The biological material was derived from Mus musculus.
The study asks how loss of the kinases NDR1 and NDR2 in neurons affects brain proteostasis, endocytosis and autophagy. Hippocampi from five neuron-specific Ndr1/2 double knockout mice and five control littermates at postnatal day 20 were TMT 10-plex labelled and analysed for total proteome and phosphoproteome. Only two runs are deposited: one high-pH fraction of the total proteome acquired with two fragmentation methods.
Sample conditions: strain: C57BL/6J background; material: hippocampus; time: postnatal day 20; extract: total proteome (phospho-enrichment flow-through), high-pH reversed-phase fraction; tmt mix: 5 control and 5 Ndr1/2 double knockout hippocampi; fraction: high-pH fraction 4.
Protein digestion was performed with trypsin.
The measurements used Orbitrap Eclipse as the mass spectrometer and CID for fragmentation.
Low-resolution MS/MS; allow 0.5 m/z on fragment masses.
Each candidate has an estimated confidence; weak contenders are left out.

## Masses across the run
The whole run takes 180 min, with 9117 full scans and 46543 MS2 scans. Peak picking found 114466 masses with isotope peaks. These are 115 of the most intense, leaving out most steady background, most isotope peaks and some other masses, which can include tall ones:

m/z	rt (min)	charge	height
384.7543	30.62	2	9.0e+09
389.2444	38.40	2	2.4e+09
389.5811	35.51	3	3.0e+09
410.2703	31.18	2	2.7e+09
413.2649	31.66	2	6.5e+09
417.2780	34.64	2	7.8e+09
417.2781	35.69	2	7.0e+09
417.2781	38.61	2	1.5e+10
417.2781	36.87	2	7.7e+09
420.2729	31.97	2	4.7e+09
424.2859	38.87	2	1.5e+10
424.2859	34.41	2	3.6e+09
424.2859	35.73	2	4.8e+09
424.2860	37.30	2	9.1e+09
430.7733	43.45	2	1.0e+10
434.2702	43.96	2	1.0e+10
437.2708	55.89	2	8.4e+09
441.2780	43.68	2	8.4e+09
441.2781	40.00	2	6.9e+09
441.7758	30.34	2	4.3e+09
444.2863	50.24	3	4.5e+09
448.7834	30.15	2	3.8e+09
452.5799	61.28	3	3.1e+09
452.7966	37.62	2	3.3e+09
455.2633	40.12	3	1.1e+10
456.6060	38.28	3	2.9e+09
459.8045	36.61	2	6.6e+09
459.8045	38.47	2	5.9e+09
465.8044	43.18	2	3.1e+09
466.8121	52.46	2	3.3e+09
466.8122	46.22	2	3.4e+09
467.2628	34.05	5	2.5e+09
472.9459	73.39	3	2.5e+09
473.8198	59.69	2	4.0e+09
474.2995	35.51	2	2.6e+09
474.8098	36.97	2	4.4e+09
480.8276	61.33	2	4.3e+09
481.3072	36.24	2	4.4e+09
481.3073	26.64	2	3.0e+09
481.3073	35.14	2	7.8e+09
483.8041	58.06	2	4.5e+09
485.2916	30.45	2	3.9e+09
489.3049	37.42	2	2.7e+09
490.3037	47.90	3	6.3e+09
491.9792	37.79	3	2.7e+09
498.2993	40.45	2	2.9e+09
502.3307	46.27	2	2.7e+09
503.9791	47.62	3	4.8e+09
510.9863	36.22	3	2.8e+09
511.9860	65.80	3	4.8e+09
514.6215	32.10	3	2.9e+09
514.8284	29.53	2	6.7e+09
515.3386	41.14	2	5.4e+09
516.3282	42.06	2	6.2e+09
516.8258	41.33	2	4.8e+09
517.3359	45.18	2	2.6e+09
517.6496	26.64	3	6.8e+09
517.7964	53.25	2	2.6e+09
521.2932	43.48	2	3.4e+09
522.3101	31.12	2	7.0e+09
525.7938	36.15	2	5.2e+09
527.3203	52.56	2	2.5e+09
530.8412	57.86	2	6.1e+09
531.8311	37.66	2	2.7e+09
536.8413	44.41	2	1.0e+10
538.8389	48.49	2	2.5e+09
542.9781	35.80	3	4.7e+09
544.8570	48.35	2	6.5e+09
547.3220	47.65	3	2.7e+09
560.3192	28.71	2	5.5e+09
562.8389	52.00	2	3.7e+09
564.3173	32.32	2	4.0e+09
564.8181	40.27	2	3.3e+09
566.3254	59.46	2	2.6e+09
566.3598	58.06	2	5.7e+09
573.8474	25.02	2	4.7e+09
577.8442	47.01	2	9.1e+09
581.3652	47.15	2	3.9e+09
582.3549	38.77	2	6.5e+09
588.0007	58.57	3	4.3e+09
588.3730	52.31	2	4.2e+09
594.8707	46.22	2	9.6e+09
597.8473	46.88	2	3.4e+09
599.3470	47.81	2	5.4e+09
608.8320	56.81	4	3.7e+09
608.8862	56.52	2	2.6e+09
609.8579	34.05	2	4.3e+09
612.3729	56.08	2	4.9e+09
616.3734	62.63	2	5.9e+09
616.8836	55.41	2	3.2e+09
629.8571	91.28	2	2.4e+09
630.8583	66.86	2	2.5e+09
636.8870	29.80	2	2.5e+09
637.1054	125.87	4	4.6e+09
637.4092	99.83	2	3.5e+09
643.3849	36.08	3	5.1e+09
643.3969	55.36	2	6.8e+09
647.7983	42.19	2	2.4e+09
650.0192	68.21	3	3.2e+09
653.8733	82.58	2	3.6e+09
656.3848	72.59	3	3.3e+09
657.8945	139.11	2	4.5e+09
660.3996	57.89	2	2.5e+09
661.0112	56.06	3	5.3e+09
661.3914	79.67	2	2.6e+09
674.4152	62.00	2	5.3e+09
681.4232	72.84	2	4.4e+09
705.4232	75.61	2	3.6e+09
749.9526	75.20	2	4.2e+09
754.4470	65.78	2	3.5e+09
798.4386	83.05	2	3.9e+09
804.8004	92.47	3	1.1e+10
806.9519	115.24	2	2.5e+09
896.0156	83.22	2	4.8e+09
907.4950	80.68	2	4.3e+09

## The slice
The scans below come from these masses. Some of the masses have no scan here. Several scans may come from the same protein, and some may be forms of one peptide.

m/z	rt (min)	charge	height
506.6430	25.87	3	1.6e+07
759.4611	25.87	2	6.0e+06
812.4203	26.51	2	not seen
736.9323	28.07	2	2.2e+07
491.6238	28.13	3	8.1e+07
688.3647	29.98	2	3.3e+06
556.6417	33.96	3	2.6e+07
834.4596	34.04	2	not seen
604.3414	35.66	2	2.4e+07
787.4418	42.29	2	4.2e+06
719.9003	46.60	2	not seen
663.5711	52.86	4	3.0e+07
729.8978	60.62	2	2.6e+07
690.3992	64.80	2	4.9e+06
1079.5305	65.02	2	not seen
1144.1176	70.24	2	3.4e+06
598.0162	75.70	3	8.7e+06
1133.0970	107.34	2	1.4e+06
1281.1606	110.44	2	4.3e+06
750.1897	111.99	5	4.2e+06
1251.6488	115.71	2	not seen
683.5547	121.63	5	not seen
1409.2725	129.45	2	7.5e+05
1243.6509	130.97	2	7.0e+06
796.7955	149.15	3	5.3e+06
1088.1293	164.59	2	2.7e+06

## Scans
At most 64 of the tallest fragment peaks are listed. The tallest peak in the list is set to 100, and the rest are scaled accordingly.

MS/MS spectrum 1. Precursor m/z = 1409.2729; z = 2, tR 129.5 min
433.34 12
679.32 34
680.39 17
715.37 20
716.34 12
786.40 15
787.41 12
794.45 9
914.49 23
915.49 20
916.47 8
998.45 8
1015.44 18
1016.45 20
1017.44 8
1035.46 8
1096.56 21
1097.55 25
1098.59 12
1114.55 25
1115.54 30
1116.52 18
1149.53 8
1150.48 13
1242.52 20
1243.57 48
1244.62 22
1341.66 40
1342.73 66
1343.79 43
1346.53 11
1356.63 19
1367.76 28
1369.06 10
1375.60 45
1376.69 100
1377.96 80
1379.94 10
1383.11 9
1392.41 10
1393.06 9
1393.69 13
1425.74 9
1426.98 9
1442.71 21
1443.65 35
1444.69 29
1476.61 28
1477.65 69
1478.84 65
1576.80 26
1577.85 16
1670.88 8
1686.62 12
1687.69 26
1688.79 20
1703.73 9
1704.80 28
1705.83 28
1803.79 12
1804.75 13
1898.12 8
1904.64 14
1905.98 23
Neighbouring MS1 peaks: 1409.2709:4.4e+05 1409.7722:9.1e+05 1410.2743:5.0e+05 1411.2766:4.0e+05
Marked peaks:
y2+ 433.34
y4+ 679.32
y4+ M+1 680.39
b5+ 715.37
b6+ 786.40
y5+ 794.45
b7+ 914.49
b8-NH3+ 998.45
b8+ 1015.44
y16++ 1016.45
y7+ 1035.46
b9-H2O+ 1096.56
b9-NH3+ 1097.55
b9-NH3+ M+1 1098.59
b9+ 1114.55
y8+ 1149.53
b10+ 1242.52
b11+ 1341.66
y10+ 1375.60
b12-NH3+ 1425.74
b12+ 1442.71
y11+ 1476.61
y13+ 1703.73
Match: (+229.16)-IVSGEAQTVQVTPENLQDFVGK(+229.16) - firm, 99%
From: Lon protease homolog, mitochondrial (Lonp1, Q8CGK3)

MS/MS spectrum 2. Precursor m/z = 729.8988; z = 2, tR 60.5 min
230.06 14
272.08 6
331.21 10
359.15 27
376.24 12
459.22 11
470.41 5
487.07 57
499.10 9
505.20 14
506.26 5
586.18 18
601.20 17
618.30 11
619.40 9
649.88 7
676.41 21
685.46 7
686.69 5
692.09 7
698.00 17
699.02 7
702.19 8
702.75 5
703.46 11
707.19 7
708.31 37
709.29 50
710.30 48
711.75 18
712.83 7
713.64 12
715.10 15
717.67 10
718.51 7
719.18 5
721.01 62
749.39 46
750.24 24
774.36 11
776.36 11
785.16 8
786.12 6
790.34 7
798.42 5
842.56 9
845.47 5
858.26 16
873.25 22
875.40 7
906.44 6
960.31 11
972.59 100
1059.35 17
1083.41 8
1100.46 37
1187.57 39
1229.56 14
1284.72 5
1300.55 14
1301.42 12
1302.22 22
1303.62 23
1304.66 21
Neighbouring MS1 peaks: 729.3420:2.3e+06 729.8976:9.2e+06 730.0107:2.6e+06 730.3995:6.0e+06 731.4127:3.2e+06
Marked peaks:
y2+ 272.08
a1+ 331.21
b1+ 359.15
a2+ 459.22
b2+ 487.07
y4+ 499.10
y5+ 586.18
y6+ 685.46
parent-H2O++ 721.01
b4+ 774.36
a5+ 845.47
y7-NH3+ 858.26
b5+ 873.25
y7+ 875.40
b6+ 960.31
y8+ 972.59
b7+ 1059.35
y9-NH3+ 1083.41
y9+ 1100.46
b8+ 1187.57
b9+ 1284.72
Match: (+229.16)-EQPW(+3.99)VSVQPR - good, 90%
From: Cytoplasmic dynein 1 heavy chain 1 (Dync1h1, Q9JHU4)

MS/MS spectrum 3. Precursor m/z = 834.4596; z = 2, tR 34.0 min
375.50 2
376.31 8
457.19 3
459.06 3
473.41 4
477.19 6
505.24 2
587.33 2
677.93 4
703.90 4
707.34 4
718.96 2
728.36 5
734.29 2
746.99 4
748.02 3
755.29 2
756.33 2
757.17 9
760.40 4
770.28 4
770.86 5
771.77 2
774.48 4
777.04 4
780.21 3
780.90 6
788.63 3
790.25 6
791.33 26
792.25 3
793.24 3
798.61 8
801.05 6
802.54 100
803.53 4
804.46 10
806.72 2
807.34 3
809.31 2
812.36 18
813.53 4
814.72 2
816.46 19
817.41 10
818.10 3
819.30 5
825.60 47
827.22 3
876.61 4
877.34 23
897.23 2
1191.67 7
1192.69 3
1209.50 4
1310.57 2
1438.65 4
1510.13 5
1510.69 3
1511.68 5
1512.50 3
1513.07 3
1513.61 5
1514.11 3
Marked peaks:
y1+ 376.31
b2+ 457.19
y2+ 477.19
a4+ 587.33
y5+ 791.33
y5+ M+1 792.25
parent-H2O++ 825.60
b6+ 877.34
Match: (+229.16)-ARGTFDNAETK(+229.16) - good, 90%
From: Cytoplasmic dynein 1 heavy chain 1 (Dync1h1, Q9JHU4)

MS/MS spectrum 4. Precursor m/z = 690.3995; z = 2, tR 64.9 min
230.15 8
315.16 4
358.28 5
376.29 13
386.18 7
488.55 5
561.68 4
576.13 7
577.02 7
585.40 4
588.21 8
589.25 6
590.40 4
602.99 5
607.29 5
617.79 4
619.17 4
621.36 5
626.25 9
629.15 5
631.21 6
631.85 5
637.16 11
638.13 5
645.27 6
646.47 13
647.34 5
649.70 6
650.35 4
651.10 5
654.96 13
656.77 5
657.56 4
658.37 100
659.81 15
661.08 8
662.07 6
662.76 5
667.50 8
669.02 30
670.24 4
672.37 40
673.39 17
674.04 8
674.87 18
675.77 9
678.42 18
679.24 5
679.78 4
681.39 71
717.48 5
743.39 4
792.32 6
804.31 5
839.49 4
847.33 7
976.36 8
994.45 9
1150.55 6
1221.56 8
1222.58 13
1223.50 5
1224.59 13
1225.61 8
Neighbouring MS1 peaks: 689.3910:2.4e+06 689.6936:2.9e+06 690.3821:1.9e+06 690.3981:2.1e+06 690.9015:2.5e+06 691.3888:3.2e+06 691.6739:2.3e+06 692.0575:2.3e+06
Marked peaks:
y1+ 376.29
b2+ 386.18
y3+ 576.13
b3+ 588.21
parent-H2O++ 681.39
y5+ 792.32
b5+ 804.31
y6-H2O+ or a7+ 976.36
y6+ 994.45
Match: (+229.16)-GVW(+15.99)SELSK(+229.16) - good, 90%
From: Cytoplasmic dynein 1 heavy chain 1 (Dync1h1, Q9JHU4)

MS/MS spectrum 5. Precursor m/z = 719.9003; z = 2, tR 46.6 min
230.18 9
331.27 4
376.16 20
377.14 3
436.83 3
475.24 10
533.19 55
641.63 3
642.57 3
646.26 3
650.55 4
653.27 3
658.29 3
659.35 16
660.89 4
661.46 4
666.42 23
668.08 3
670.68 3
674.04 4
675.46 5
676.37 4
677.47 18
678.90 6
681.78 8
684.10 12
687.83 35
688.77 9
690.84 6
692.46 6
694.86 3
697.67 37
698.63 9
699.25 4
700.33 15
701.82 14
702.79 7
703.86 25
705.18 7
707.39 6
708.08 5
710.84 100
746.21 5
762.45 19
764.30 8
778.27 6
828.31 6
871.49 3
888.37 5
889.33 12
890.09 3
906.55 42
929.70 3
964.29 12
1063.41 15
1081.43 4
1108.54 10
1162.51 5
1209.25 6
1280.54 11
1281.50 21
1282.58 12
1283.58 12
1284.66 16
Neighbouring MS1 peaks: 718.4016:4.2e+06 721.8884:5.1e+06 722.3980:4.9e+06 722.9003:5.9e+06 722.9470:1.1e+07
Marked peaks:
b1+ 331.27
y1+ 376.16
y1+ M+1 377.14
y2+ 475.24
b3+ 533.19
y3-H2O+ 659.35
y3+ 677.47
parent-H2O++ 710.84
b5+ 762.45
y5-H2O+ 888.37
y5-NH3+ 889.33
y5+ 906.55
b6+ 964.29
b7+ 1063.41
y7+ 1108.54
Match: (+229.16)-TSDQTW(+15.99)VK(+229.16) - fair, 75%; or other - speculative, 25%
From: Cytoplasmic dynein 1 heavy chain 1 (Dync1h1, Q9JHU4), if the peptide is right

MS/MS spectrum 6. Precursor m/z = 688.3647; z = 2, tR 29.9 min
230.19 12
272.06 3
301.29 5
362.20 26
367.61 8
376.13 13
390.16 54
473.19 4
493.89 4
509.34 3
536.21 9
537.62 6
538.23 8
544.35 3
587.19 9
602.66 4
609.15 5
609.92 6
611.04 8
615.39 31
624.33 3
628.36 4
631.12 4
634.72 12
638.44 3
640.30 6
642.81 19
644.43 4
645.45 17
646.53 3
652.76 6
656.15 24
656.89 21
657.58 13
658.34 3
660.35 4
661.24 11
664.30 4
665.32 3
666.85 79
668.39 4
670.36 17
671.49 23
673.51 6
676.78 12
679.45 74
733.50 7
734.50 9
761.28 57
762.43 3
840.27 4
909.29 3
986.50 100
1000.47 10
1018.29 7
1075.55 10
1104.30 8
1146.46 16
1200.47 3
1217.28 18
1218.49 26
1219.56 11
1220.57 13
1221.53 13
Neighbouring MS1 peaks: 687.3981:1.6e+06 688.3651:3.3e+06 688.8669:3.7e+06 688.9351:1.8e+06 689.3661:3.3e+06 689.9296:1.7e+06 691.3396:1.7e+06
Marked peaks:
a1+ 362.20
y1+ 376.13
b1+ 390.16
y6++ 493.89
y2+ 536.21
a3+ 587.19
b3+ 615.39
y3+ 664.30
parent-H2O++ 679.45
y4+ 761.28
y4+ M+1 762.43
b5+ 840.27
y6+ 986.50
b6+ 1000.47
Match: (+229.16)-C(+57.02)PQPQC(+57.02)K(+229.16) - fair, 65%; or other - speculative, 35%
From: E3 ubiquitin-protein ligase parkin (Prkn, Q9WVS6), if the peptide is right

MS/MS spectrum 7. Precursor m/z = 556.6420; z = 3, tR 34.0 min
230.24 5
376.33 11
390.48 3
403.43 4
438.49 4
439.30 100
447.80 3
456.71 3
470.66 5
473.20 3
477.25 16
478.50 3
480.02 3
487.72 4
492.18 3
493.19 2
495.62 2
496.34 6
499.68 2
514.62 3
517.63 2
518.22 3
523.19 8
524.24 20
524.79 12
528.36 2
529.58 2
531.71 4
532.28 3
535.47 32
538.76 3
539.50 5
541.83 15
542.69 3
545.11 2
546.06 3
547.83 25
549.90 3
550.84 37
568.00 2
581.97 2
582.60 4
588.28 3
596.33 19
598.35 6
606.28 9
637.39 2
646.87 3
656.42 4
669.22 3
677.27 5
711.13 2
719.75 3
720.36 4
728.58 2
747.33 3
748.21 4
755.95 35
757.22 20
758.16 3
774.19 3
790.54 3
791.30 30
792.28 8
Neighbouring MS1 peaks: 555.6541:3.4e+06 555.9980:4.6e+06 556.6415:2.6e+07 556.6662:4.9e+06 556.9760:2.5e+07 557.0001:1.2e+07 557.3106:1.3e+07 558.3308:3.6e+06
The same neutral mass as scan 3, at another charge and at about the same time. Shared peaks include scan 3's y1+, y2+ and y5+.
Marked peaks:
y1+ 376.33
b6++ 439.30
y2+ 477.25
b8-NH3++ or b8-H2O++ 523.19
parent-H2O+++ 550.84
b9++ 596.33
y3+ or y9++ 606.28
y4+ 677.27
y5+ 791.30
y5+ M+1 792.28
Match: (+229.16)-ARGTFDNAETK(+229.16) - firm, 99%
From: Cytoplasmic dynein 1 heavy chain 1 (Dync1h1, Q9JHU4)

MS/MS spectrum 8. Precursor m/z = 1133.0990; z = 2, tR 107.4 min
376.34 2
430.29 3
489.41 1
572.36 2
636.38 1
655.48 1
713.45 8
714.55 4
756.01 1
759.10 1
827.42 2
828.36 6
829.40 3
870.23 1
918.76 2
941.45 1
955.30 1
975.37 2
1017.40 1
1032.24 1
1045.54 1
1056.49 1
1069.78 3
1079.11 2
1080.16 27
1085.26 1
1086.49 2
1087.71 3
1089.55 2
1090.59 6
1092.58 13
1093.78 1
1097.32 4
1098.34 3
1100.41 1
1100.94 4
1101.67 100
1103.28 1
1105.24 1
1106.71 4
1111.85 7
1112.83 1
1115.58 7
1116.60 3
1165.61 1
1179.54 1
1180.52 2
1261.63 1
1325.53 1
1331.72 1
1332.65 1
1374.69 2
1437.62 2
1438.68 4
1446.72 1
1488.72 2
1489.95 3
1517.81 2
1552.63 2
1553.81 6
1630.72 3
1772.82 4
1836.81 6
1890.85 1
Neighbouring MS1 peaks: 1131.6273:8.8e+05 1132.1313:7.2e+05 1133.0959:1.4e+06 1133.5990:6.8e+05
Marked peaks:
b2+ 430.29
b5+ 713.45
b5+ M+1 714.55
b6+ 828.36
b6+ M+1 829.40
b8+ 1101.67
y11+ 1552.63
Match: (+229.16)-SLPADDLC(+57.02)TENAIM(+15.99)LK(+229.16) - firm, 99%
From: Cytoplasmic dynein 1 heavy chain 1 (Dync1h1, Q9JHU4)

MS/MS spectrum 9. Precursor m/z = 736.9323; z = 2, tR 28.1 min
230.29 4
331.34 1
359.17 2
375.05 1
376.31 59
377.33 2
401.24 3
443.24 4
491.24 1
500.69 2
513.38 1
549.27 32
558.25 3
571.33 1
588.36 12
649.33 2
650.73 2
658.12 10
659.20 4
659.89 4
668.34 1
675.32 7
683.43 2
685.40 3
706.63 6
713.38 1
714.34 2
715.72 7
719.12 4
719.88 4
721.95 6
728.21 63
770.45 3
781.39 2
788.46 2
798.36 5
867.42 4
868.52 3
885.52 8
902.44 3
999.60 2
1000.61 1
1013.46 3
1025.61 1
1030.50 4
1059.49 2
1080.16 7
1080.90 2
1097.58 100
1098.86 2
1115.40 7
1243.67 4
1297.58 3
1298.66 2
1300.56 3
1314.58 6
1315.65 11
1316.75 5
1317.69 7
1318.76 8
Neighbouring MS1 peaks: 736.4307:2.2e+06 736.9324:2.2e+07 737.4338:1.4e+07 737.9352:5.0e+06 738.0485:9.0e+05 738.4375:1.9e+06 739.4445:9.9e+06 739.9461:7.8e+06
Marked peaks:
y1+ 376.31
y1+ M+1 377.33
b2+ 443.24
y2+ 491.24
b8++ 549.27
y3+ 588.36
b4-NH3+ 668.34
y4+ 675.32
b4+ 685.40
parent-H2O++ 728.21
y5+ 788.46
b5+ 798.36
b6-H2O+ 867.42
y6+ 902.44
y7-NH3+ 1013.46
y7+ 1030.50
b8+ 1097.58
Match: (+229.16)-GRQNISPDK(+229.16) - firm, 99%
From: Cytoplasmic dynein 1 heavy chain 1 (Dync1h1, Q9JHU4)

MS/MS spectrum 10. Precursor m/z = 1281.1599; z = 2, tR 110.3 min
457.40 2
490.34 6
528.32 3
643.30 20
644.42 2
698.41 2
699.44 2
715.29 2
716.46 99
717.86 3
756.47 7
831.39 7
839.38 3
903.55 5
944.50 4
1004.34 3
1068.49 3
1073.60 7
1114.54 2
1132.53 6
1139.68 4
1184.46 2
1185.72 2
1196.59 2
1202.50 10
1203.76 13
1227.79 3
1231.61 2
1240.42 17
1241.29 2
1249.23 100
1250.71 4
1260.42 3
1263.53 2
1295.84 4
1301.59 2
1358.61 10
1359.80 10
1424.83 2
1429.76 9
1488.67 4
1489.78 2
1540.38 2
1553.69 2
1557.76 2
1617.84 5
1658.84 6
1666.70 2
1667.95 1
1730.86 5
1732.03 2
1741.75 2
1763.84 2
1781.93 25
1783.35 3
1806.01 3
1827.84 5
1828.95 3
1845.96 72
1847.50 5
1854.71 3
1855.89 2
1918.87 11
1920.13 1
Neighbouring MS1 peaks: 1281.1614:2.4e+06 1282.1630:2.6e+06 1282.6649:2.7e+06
Marked peaks:
b2+ 457.40
y2+ 490.34
b3+ 528.32
b4+ 643.30
b4+ M+1 644.42
y4-H2O+ 698.41
y4-NH3+ 699.44
y11++ 715.29
y4+ 716.46
b5+ 756.47
y5+ 831.39
y6+ 944.50
y7+ 1073.60
b8-H2O+ 1114.54
b8+ 1132.53
y8+ 1202.50
b9+ 1203.76
y10+ 1358.61
y11+ 1429.76
b12+ 1488.67
b12+ M+1 1489.78
y12+ 1557.76
b13+ 1617.84
y13+ 1658.84
b14+ 1730.86
b14+ M+1 1732.03
y14+ 1806.01
b15-H2O+ 1827.84
b15+ 1845.96
y15+ 1918.87
Match: (+229.16)-NIADLM(+15.99)TQAGVEELDPENK(+229.16) - firm, 99%
From: Heat shock factor-binding protein 1 (Hsbp1, Q9CQZ1)

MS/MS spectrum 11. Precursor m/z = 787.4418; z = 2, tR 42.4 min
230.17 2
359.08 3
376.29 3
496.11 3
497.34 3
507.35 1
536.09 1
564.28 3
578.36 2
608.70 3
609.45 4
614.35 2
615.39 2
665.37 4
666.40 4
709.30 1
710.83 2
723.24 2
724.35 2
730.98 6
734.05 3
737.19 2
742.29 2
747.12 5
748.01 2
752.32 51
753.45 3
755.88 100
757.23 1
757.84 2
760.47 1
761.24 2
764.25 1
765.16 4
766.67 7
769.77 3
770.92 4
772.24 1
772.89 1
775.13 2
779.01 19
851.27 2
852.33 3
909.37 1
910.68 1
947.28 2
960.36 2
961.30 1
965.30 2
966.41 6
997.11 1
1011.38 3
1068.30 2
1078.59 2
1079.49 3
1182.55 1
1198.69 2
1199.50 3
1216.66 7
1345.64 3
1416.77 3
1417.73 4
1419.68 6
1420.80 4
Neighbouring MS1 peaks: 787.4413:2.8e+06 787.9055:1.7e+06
Marked peaks:
b1+ 359.08
y1+ 376.29
b2+ 496.11
y2+ 507.35
y3+ 578.36
b3+ 609.45
y4+ 665.37
b4+ 723.24
Match: (+229.16)-EHINSVSAMK(+229.16) - good, 90%
From: Cytoplasmic dynein 1 heavy chain 1 (Dync1h1, Q9JHU4)

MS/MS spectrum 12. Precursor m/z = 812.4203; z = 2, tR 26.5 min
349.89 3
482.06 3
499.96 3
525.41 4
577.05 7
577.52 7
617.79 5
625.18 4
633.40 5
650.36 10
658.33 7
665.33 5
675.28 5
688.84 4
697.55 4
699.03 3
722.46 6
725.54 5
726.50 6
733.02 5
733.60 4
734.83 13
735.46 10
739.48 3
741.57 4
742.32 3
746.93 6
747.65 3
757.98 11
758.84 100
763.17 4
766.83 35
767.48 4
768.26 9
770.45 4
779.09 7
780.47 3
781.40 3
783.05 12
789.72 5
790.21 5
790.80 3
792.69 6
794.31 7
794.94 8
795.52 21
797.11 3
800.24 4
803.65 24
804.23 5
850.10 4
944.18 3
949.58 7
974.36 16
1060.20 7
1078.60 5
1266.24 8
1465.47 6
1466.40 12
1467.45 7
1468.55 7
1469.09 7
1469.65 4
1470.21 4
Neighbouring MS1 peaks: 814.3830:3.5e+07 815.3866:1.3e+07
Marked peaks:
y8++ 617.79
y3+ 650.36
b3-NH3+ 658.33
b3+ 675.28
parent-H2O++ 803.65
y6+ 949.58
b6+ 974.36
y7+ 1078.60
Match: (+229.16)-C(+57.02)REVAENC(+57.02)K(+229.16) - good, 90%
From: Isocitrate dehydrogenase [NAD] subunit alpha, mitochondrial (Idh3a, Q9D6R2)

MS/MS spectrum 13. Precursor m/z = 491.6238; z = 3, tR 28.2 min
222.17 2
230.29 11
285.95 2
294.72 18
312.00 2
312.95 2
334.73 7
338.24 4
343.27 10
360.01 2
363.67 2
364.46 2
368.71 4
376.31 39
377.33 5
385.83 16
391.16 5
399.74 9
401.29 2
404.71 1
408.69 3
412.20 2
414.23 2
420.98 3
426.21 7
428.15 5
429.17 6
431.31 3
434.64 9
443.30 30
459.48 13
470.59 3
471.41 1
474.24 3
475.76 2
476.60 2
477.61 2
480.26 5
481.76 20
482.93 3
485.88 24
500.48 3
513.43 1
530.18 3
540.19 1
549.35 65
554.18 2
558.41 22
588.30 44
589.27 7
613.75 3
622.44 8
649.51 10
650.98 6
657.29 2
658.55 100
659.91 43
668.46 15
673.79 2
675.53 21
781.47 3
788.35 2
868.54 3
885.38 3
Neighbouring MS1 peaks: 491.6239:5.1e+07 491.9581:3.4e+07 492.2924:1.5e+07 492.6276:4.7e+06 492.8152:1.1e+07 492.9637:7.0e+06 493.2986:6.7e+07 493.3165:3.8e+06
Same neutral mass as scan 9, at another charge and at about the same time. Shared peaks include scan 9's b8++, y1+, y3+, y4+ and y5+.
Marked peaks:
y3++ 294.72
y4++ 338.24
b4++ 343.27
y1+ 376.31
y1+ M+1 377.33
y5-H2O++ 385.83
b5++ 399.74
b6-H2O++ or b6-NH3++ 434.64
b2+ or b6++ 443.30
parent-H2O+++ 485.88
b8++ 549.35
y3+ 588.30
y3+ M+1 589.27
y4+ 675.53
y5+ 788.35
Match: (+229.16)-GRQNISPDK(+229.16) - firm, 99%
From: Cytoplasmic dynein 1 heavy chain 1 (Dync1h1, Q9JHU4)

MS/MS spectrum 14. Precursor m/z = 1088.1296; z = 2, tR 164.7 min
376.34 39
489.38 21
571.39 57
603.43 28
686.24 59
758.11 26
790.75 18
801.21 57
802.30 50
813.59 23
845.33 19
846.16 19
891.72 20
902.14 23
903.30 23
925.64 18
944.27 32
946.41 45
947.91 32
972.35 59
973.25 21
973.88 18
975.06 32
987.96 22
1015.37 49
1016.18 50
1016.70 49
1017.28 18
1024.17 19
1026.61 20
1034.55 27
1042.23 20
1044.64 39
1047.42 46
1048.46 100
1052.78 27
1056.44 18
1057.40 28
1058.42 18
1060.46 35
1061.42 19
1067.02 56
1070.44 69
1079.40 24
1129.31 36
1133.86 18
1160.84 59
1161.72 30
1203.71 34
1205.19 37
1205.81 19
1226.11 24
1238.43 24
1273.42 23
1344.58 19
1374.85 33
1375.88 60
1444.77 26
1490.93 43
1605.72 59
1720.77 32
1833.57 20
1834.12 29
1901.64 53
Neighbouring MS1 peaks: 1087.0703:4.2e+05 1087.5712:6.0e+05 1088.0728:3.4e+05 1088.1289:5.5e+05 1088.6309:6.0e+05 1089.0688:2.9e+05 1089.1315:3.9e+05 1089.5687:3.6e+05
Marked peaks:
y1+ 376.34
y2+ 489.38
b3+ 571.39
y3+ 603.43
b4+ 686.24
b5+ 801.21
y5+ 845.33
b6+ 902.14
y6+ 946.41
b7+ 1015.37
y7+ 1047.42
y8+ 1160.84
y8+ M+1 1161.72
y9+ 1273.42
y10+ 1374.85
Match: (+229.16)-ILDDDTIITTLENLK(+229.16) - firm, 99%
From: Cytoplasmic dynein 1 heavy chain 1 (Dync1h1, Q9JHU4)

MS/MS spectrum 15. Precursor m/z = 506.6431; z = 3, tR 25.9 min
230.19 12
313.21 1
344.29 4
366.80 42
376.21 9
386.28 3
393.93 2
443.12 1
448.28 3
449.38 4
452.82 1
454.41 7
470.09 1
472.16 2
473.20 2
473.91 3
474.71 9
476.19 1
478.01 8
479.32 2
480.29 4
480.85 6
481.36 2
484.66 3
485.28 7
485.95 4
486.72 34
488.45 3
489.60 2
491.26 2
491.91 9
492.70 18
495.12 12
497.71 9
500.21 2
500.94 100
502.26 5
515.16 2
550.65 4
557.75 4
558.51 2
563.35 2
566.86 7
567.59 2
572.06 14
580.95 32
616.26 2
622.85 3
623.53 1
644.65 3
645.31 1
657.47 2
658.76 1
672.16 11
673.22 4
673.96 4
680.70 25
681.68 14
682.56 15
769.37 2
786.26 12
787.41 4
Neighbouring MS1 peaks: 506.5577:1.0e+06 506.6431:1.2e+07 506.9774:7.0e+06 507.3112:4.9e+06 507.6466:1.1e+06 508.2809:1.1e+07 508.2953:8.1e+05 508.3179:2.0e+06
Marked peaks:
y4++ 366.80
y1+ 376.21
b1+ 386.28
parent-H2O+++ 500.94
y7++ 502.26
y8++ 566.86
b8++ 572.06
b5+ 786.26
b5+ M+1 787.41
Match: (+229.16)-REAAEVTRK(+229.16) - good, 90%
From: Cytoplasmic dynein 1 heavy chain 1 (Dync1h1, Q9JHU4)

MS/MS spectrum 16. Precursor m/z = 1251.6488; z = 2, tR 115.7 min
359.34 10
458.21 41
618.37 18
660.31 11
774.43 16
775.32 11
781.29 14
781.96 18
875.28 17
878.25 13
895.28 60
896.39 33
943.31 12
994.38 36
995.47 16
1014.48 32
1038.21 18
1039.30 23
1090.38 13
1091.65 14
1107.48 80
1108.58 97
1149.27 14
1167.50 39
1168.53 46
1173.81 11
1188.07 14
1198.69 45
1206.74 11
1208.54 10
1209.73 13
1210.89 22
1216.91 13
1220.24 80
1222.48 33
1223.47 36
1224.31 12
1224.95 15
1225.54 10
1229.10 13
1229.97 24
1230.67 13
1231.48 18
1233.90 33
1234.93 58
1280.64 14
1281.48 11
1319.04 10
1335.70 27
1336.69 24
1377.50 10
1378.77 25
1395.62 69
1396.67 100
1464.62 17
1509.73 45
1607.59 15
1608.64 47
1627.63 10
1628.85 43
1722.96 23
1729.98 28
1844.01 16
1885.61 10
Marked peaks:
b1+ or y1-NH3+ 359.34
b2+ 458.21
y3+ 618.37
b3+ 660.31
b4+ 774.43
y4+ 781.29
b5+ 875.28
y5-NH3+ 878.25
y5+ 895.28
y5+ M+1 896.39
y6+ 994.38
y6+ M+1 995.47
b6+ 1038.21
y7-NH3+ 1090.38
y7+ 1107.48
b7-H2O+ 1149.27
b7+ 1167.50
y8+ 1222.48
b8+ 1280.64
b8+ M+1 1281.48
y9+ 1335.70
y9+ M+1 1336.69
b9-H2O+ 1377.50
b9+ 1395.62
y10+ 1464.62
b11+ 1607.59
y11+ 1627.63
Match: (+229.16)-EVW(+15.99)NTYELDLVNYQNK(+229.16) - fair, 75%; or other - speculative, 25%
From: Cytoplasmic dynein 1 heavy chain 1 (Dync1h1, Q9JHU4), if the peptide is right

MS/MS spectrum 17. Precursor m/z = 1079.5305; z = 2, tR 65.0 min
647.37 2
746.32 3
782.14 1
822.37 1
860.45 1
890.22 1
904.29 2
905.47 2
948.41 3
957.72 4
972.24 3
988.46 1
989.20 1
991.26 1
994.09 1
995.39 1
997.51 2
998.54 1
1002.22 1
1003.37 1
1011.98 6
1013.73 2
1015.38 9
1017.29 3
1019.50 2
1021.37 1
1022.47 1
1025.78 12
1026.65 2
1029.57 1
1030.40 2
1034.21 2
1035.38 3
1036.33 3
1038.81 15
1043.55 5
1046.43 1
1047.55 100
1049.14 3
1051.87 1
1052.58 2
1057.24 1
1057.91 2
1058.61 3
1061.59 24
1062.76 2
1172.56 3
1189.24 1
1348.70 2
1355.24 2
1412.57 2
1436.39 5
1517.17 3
Marked peaks:
b4+ 647.37
b5+ 746.32
a8+ 1047.55
b8-NH3+ 1058.61
b9-NH3+ 1172.56
Match: (+229.16)-C(+57.02)SGLVNQSNM(+15.99)YGQVTVR - good, 90%
From: Large ribosomal subunit protein mL45 (Mrpl45, Q9D0Q7)

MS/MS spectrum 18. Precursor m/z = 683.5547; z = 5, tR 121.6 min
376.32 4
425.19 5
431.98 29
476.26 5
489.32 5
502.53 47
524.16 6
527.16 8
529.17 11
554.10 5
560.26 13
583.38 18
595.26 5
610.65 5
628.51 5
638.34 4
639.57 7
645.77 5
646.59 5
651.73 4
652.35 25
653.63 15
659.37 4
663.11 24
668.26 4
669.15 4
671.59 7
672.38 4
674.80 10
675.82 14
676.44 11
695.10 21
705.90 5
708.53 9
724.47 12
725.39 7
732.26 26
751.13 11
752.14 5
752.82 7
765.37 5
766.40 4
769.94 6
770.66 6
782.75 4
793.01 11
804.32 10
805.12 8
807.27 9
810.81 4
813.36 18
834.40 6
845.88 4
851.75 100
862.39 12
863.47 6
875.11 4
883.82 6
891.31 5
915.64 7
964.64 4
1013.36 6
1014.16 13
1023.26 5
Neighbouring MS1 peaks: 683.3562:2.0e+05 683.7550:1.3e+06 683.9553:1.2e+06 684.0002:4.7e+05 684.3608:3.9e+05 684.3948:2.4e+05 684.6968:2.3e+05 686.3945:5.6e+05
Marked peaks:
y3+ 425.19
y8++ 431.98
b6++ 502.53
y5+ 595.26
y6+ 652.35
y14++ 695.10
b15+++ 708.53
b10++ 724.47
b16+++ 732.26
b17+++ 751.13
y7+ 765.37
b11++ 793.01
b19+++ 813.36
b20+++ 851.75
y8+ 862.39
y8+ M+1 863.47
Match: (+229.16)-FILREDPAYLHYYDPAGGEDPLGAVHLR - firm, 99%
From: Pleckstrin (Plek, Q9JHK5)

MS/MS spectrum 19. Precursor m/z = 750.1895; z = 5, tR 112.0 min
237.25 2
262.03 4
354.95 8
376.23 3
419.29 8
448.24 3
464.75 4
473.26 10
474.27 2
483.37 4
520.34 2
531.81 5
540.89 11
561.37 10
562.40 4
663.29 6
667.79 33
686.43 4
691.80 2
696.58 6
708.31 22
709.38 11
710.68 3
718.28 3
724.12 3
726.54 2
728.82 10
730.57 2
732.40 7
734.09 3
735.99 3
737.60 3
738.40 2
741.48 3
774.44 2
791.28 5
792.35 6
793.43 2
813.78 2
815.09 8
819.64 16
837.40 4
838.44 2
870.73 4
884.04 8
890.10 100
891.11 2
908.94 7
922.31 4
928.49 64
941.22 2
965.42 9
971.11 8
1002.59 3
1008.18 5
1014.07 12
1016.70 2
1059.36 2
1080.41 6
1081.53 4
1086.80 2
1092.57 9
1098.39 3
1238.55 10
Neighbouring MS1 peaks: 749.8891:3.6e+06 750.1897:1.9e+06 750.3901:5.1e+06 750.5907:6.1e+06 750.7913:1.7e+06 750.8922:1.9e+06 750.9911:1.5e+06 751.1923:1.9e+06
Marked peaks:
y1+ 376.23
b2+ 448.24
y7++ 464.75
y2+ 473.26
y2+ M+1 474.27
b7++ 540.89
b3+ 561.37
b3+ M+1 562.40
b4+ 708.31
b4+ M+1 709.38
b5+ 837.40
b5+ M+1 838.44
y22+++ 890.10
y7+ 928.49
b6+ 965.42
y24+++ 971.11
y25+++ 1014.07
b7+ 1080.41
b7+ M+1 1081.53
b27+++ 1092.57
Match: (+229.16)-AFLM(+15.99)EQDPENDFLVTSHIHLHVPEGATPK(+229.16) - good, 90%
From: Lon protease homolog, mitochondrial (Lonp1, Q8CGK3)

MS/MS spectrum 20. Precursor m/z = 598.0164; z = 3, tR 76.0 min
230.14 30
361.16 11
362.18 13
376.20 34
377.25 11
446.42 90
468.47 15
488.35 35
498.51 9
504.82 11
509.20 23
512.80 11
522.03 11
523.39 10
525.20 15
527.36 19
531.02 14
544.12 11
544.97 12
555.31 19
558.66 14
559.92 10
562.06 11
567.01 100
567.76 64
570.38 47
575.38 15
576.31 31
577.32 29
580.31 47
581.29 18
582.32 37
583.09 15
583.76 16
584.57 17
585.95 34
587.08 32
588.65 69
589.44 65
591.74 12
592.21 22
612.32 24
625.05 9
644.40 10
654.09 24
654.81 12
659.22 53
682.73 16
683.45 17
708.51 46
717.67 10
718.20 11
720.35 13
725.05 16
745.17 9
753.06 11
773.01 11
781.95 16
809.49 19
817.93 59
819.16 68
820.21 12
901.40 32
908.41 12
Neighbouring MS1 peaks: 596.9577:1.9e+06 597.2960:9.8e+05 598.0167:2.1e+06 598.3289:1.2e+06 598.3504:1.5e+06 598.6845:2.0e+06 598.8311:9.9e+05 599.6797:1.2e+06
Marked peaks:
y1+ 376.20
y1+ M+1 377.25
y5++ 446.42
b3+ 544.12
y7++ 567.76
b8++ 582.32
parent-H2O+++ 592.21
y3-NH3+ 612.32
y8++ 625.05
b4+ 659.22
y10++ 725.05
b6+ 901.40
Match: (+229.16)-NSIDLEYVPRK(+229.16) - good, 90%
From: Leucine-rich repeat and immunoglobulin-like domain-containing nogo receptor-interacting protein 2 (Lingo2, Q3URE9)

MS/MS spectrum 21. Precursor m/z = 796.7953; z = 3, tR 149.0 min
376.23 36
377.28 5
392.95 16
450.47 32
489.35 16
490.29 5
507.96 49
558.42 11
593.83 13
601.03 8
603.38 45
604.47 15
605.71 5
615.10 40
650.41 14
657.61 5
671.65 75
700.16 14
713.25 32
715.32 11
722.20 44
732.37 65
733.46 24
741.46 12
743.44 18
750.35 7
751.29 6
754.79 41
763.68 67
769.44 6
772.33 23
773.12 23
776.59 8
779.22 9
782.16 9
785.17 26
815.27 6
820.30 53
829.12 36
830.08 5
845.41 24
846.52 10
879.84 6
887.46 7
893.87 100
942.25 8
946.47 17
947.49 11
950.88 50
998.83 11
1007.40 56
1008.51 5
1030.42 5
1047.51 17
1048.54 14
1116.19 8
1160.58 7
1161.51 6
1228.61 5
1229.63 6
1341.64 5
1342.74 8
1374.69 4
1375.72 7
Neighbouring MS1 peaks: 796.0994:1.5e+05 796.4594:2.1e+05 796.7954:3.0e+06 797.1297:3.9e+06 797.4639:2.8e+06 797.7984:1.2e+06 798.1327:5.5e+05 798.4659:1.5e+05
Relative to scan 14, this peptide measures about 213.12 Da heavier. The peaks in common include scan 14's y1+, y2+, y3+, y5+, y6+, y7+, y8+ and y10+. Shifted by that mass: that scan's b7+ to 1228.61 (b9+ here).
Marked peaks:
y1+ 376.23
y1+ M+1 377.28
b5++ 392.95
b6++ 450.47
y2+ 489.35
y2+ M+1 490.29
b7++ 507.96
b8++ 558.42
y3+ 603.38
y3+ M+1 604.47
b9++ 615.10
b10++ 671.65
y4-NH3+ 715.32
b11++ 722.20
y4+ 732.37
y4+ M+1 733.46
b12++ 772.33
b13++ 829.12
y5+ 845.41
y5+ M+1 846.52
b14++ 893.87
y6+ 946.47
y6+ M+1 947.49
b15++ 950.88
b16++ 1007.40
y7-NH3+ 1030.42
y7+ 1047.51
y7+ M+1 1048.54
y8+ 1160.58
b9+ 1228.61
b10+ 1341.64
y10+ 1374.69
Match: (+229.16)-GRILDDDTIITTLENLK(+229.16) - firm, 99%
From: Cytoplasmic dynein 1 heavy chain 1 (Dync1h1, Q9JHU4)

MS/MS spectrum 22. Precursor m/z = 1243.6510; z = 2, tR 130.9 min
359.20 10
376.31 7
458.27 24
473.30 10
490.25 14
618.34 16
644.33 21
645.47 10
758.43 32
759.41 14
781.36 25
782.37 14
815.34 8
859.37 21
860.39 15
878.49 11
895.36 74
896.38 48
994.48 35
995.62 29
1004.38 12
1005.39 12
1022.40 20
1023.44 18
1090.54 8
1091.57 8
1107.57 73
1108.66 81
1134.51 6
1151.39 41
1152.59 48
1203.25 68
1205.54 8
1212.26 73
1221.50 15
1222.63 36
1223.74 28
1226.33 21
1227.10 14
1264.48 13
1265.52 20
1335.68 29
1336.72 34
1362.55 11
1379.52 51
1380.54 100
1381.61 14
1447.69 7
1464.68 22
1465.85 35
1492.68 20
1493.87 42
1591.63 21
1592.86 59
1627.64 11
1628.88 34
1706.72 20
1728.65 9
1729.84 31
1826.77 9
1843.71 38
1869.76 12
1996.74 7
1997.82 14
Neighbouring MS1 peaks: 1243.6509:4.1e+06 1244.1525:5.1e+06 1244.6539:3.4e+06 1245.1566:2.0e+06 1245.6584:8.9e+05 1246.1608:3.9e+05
Marked peaks:
b1+ 359.20
y1+ 376.31
b2+ 458.27
y2-NH3+ 473.30
y2+ 490.25
y3+ 618.34
b3+ 644.33
b3+ M+1 645.47
b4+ 758.43
b4+ M+1 759.41
y4+ 781.36
y4+ M+1 782.37
b5+ 859.37
y5+ 895.36
y5+ M+1 896.38
y6+ 994.48
b6-H2O+ 1004.38
b6-NH3+ 1005.39
b6+ 1022.40
y7-NH3+ 1090.54
y7+ 1107.57
b7-NH3+ 1134.51
b7+ 1151.39
y8-NH3+ 1205.54
y8+ 1222.63
y8+ M+1 1223.74
b8+ 1264.48
y9+ 1335.68
b9-NH3+ 1362.55
b9+ 1379.52
y10-NH3+ 1447.69
y10+ 1464.68
b10+ 1492.68
b11+ 1591.63
y11+ 1627.64
b14+ 1996.74
Match: (+229.16)-EVWNTYELDLVNYQNK(+229.16) - firm, 99%
From: Cytoplasmic dynein 1 heavy chain 1 (Dync1h1, Q9JHU4)

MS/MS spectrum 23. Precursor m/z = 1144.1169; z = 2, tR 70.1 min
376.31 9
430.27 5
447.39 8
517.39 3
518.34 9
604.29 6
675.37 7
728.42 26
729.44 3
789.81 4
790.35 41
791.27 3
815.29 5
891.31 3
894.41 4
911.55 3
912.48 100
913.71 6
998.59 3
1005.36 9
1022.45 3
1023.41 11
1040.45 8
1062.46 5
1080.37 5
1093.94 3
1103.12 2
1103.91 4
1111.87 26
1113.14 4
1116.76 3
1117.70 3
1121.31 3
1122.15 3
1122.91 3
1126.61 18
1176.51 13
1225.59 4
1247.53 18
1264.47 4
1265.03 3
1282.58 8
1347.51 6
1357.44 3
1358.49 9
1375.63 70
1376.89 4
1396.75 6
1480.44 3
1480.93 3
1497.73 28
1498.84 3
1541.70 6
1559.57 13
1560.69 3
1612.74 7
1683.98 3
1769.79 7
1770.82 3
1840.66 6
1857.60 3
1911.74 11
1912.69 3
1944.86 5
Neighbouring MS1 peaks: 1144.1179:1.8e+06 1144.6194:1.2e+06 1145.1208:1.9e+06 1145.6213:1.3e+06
Marked peaks:
y1+ 376.31
y2+ 447.39
b3+ 517.39
y3+ 518.34
b4+ 604.29
b5+ 675.37
y5+ 728.42
y5+ M+1 729.44
b6+ 790.35
b6+ M+1 791.27
y6+ 815.29
b7+ 891.31
y7-H2O+ 894.41
y7+ 912.48
b8+ 1005.36
y8-H2O+ 1022.45
y8-NH3+ 1023.41
y8+ 1040.45
b9+ 1062.46
y9+ 1111.87
b10+ 1176.51
y10+ 1225.59
b11+ 1247.53
y11+ 1282.58
a12+ 1347.51
b12-H2O+ 1357.44
b12-NH3+ 1358.49
b12+ 1375.63
y12+ 1396.75
y13+ 1497.73
y13+ M+1 1498.84
b14-H2O+ 1541.70
b14+ 1559.57
b14+ M+1 1560.69
y14+ 1612.74
y15+ 1683.98
b16+ 1769.79
b18+ 1911.74
b18+ M+1 1912.69
y18+ 1944.86
Match: (+229.16)-LSSSADTNGNAQPSPLAAK(+229.16) - firm, 99%
From: Sorbin and SH3 domain-containing protein 1 (Sorbs1, Q62417)

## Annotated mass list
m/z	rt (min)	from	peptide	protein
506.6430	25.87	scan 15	(+229.16)-REAAEVTRK(+229.16)	Dync1h1
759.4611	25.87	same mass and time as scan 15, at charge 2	(+229.16)-REAAEVTRK(+229.16)	Dync1h1
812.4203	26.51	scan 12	(+229.16)-C(+57.02)REVAENC(+57.02)K(+229.16)	Idh3a
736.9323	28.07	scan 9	(+229.16)-GRQNISPDK(+229.16)	Dync1h1
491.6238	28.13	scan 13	(+229.16)-GRQNISPDK(+229.16)	Dync1h1
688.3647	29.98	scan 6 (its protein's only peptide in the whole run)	(+229.16)-C(+57.02)PQPQC(+57.02)K(+229.16) (uncertain)	Prkn, if the peptide is right (rests on one peptide)
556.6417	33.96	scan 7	(+229.16)-ARGTFDNAETK(+229.16)	Dync1h1
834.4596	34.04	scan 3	(+229.16)-ARGTFDNAETK(+229.16)	Dync1h1
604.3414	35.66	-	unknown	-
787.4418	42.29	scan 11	(+229.16)-EHINSVSAMK(+229.16)	Dync1h1
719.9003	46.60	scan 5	(+229.16)-TSDQTW(+15.99)VK(+229.16) (uncertain)	Dync1h1, if the peptide is right
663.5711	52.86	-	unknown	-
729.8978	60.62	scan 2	(+229.16)-EQPW(+3.99)VSVQPR	Dync1h1
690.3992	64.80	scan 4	(+229.16)-GVW(+15.99)SELSK(+229.16)	Dync1h1
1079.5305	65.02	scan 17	(+229.16)-C(+57.02)SGLVNQSNM(+15.99)YGQVTVR	Mrpl45
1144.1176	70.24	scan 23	(+229.16)-LSSSADTNGNAQPSPLAAK(+229.16)	Sorbs1
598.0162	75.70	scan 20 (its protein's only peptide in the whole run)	(+229.16)-NSIDLEYVPRK(+229.16)	Lingo2 (rests on one peptide)
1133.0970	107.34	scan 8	(+229.16)-SLPADDLC(+57.02)TENAIM(+15.99)LK(+229.16)	Dync1h1
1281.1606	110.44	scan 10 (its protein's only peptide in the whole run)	(+229.16)-NIADLM(+15.99)TQAGVEELDPENK(+229.16)	Hsbp1 (rests on one peptide)
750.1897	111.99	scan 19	(+229.16)-AFLM(+15.99)EQDPENDFLVTSHIHLHVPEGATPK(+229.16)	Lonp1
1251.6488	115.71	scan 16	(+229.16)-EVW(+15.99)NTYELDLVNYQNK(+229.16) (uncertain)	Dync1h1, if the peptide is right
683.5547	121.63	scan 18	(+229.16)-FILREDPAYLHYYDPAGGEDPLGAVHLR	Plek
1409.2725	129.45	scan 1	(+229.16)-IVSGEAQTVQVTPENLQDFVGK(+229.16)	Lonp1
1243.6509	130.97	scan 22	(+229.16)-EVWNTYELDLVNYQNK(+229.16)	Dync1h1
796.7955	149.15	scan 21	(+229.16)-GRILDDDTIITTLENLK(+229.16)	Dync1h1
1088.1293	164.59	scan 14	(+229.16)-ILDDDTIITTLENLK(+229.16)	Dync1h1

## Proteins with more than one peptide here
- Scans 1 and 19: 2 peptides of Lon protease homolog, mitochondrial (Lonp1, Q8CGK3). These scans cover residues 716-737 and 812-840 of its 949 residues.
- Scans 2, 3, 4, 7, 8, 9, 11, 13, 14, 15, 21 and 22: 10 peptides of Cytoplasmic dynein 1 heavy chain 1 (Dync1h1, Q9JHU4). These scans cover residues 1087-1097, 1329-1336, 1346-1355, 1466-1481, 1497-1506, 3564-3579, 3756-3781 and 4227-4235 of its 4644 residues. Scans 5 and 16 may belong here too.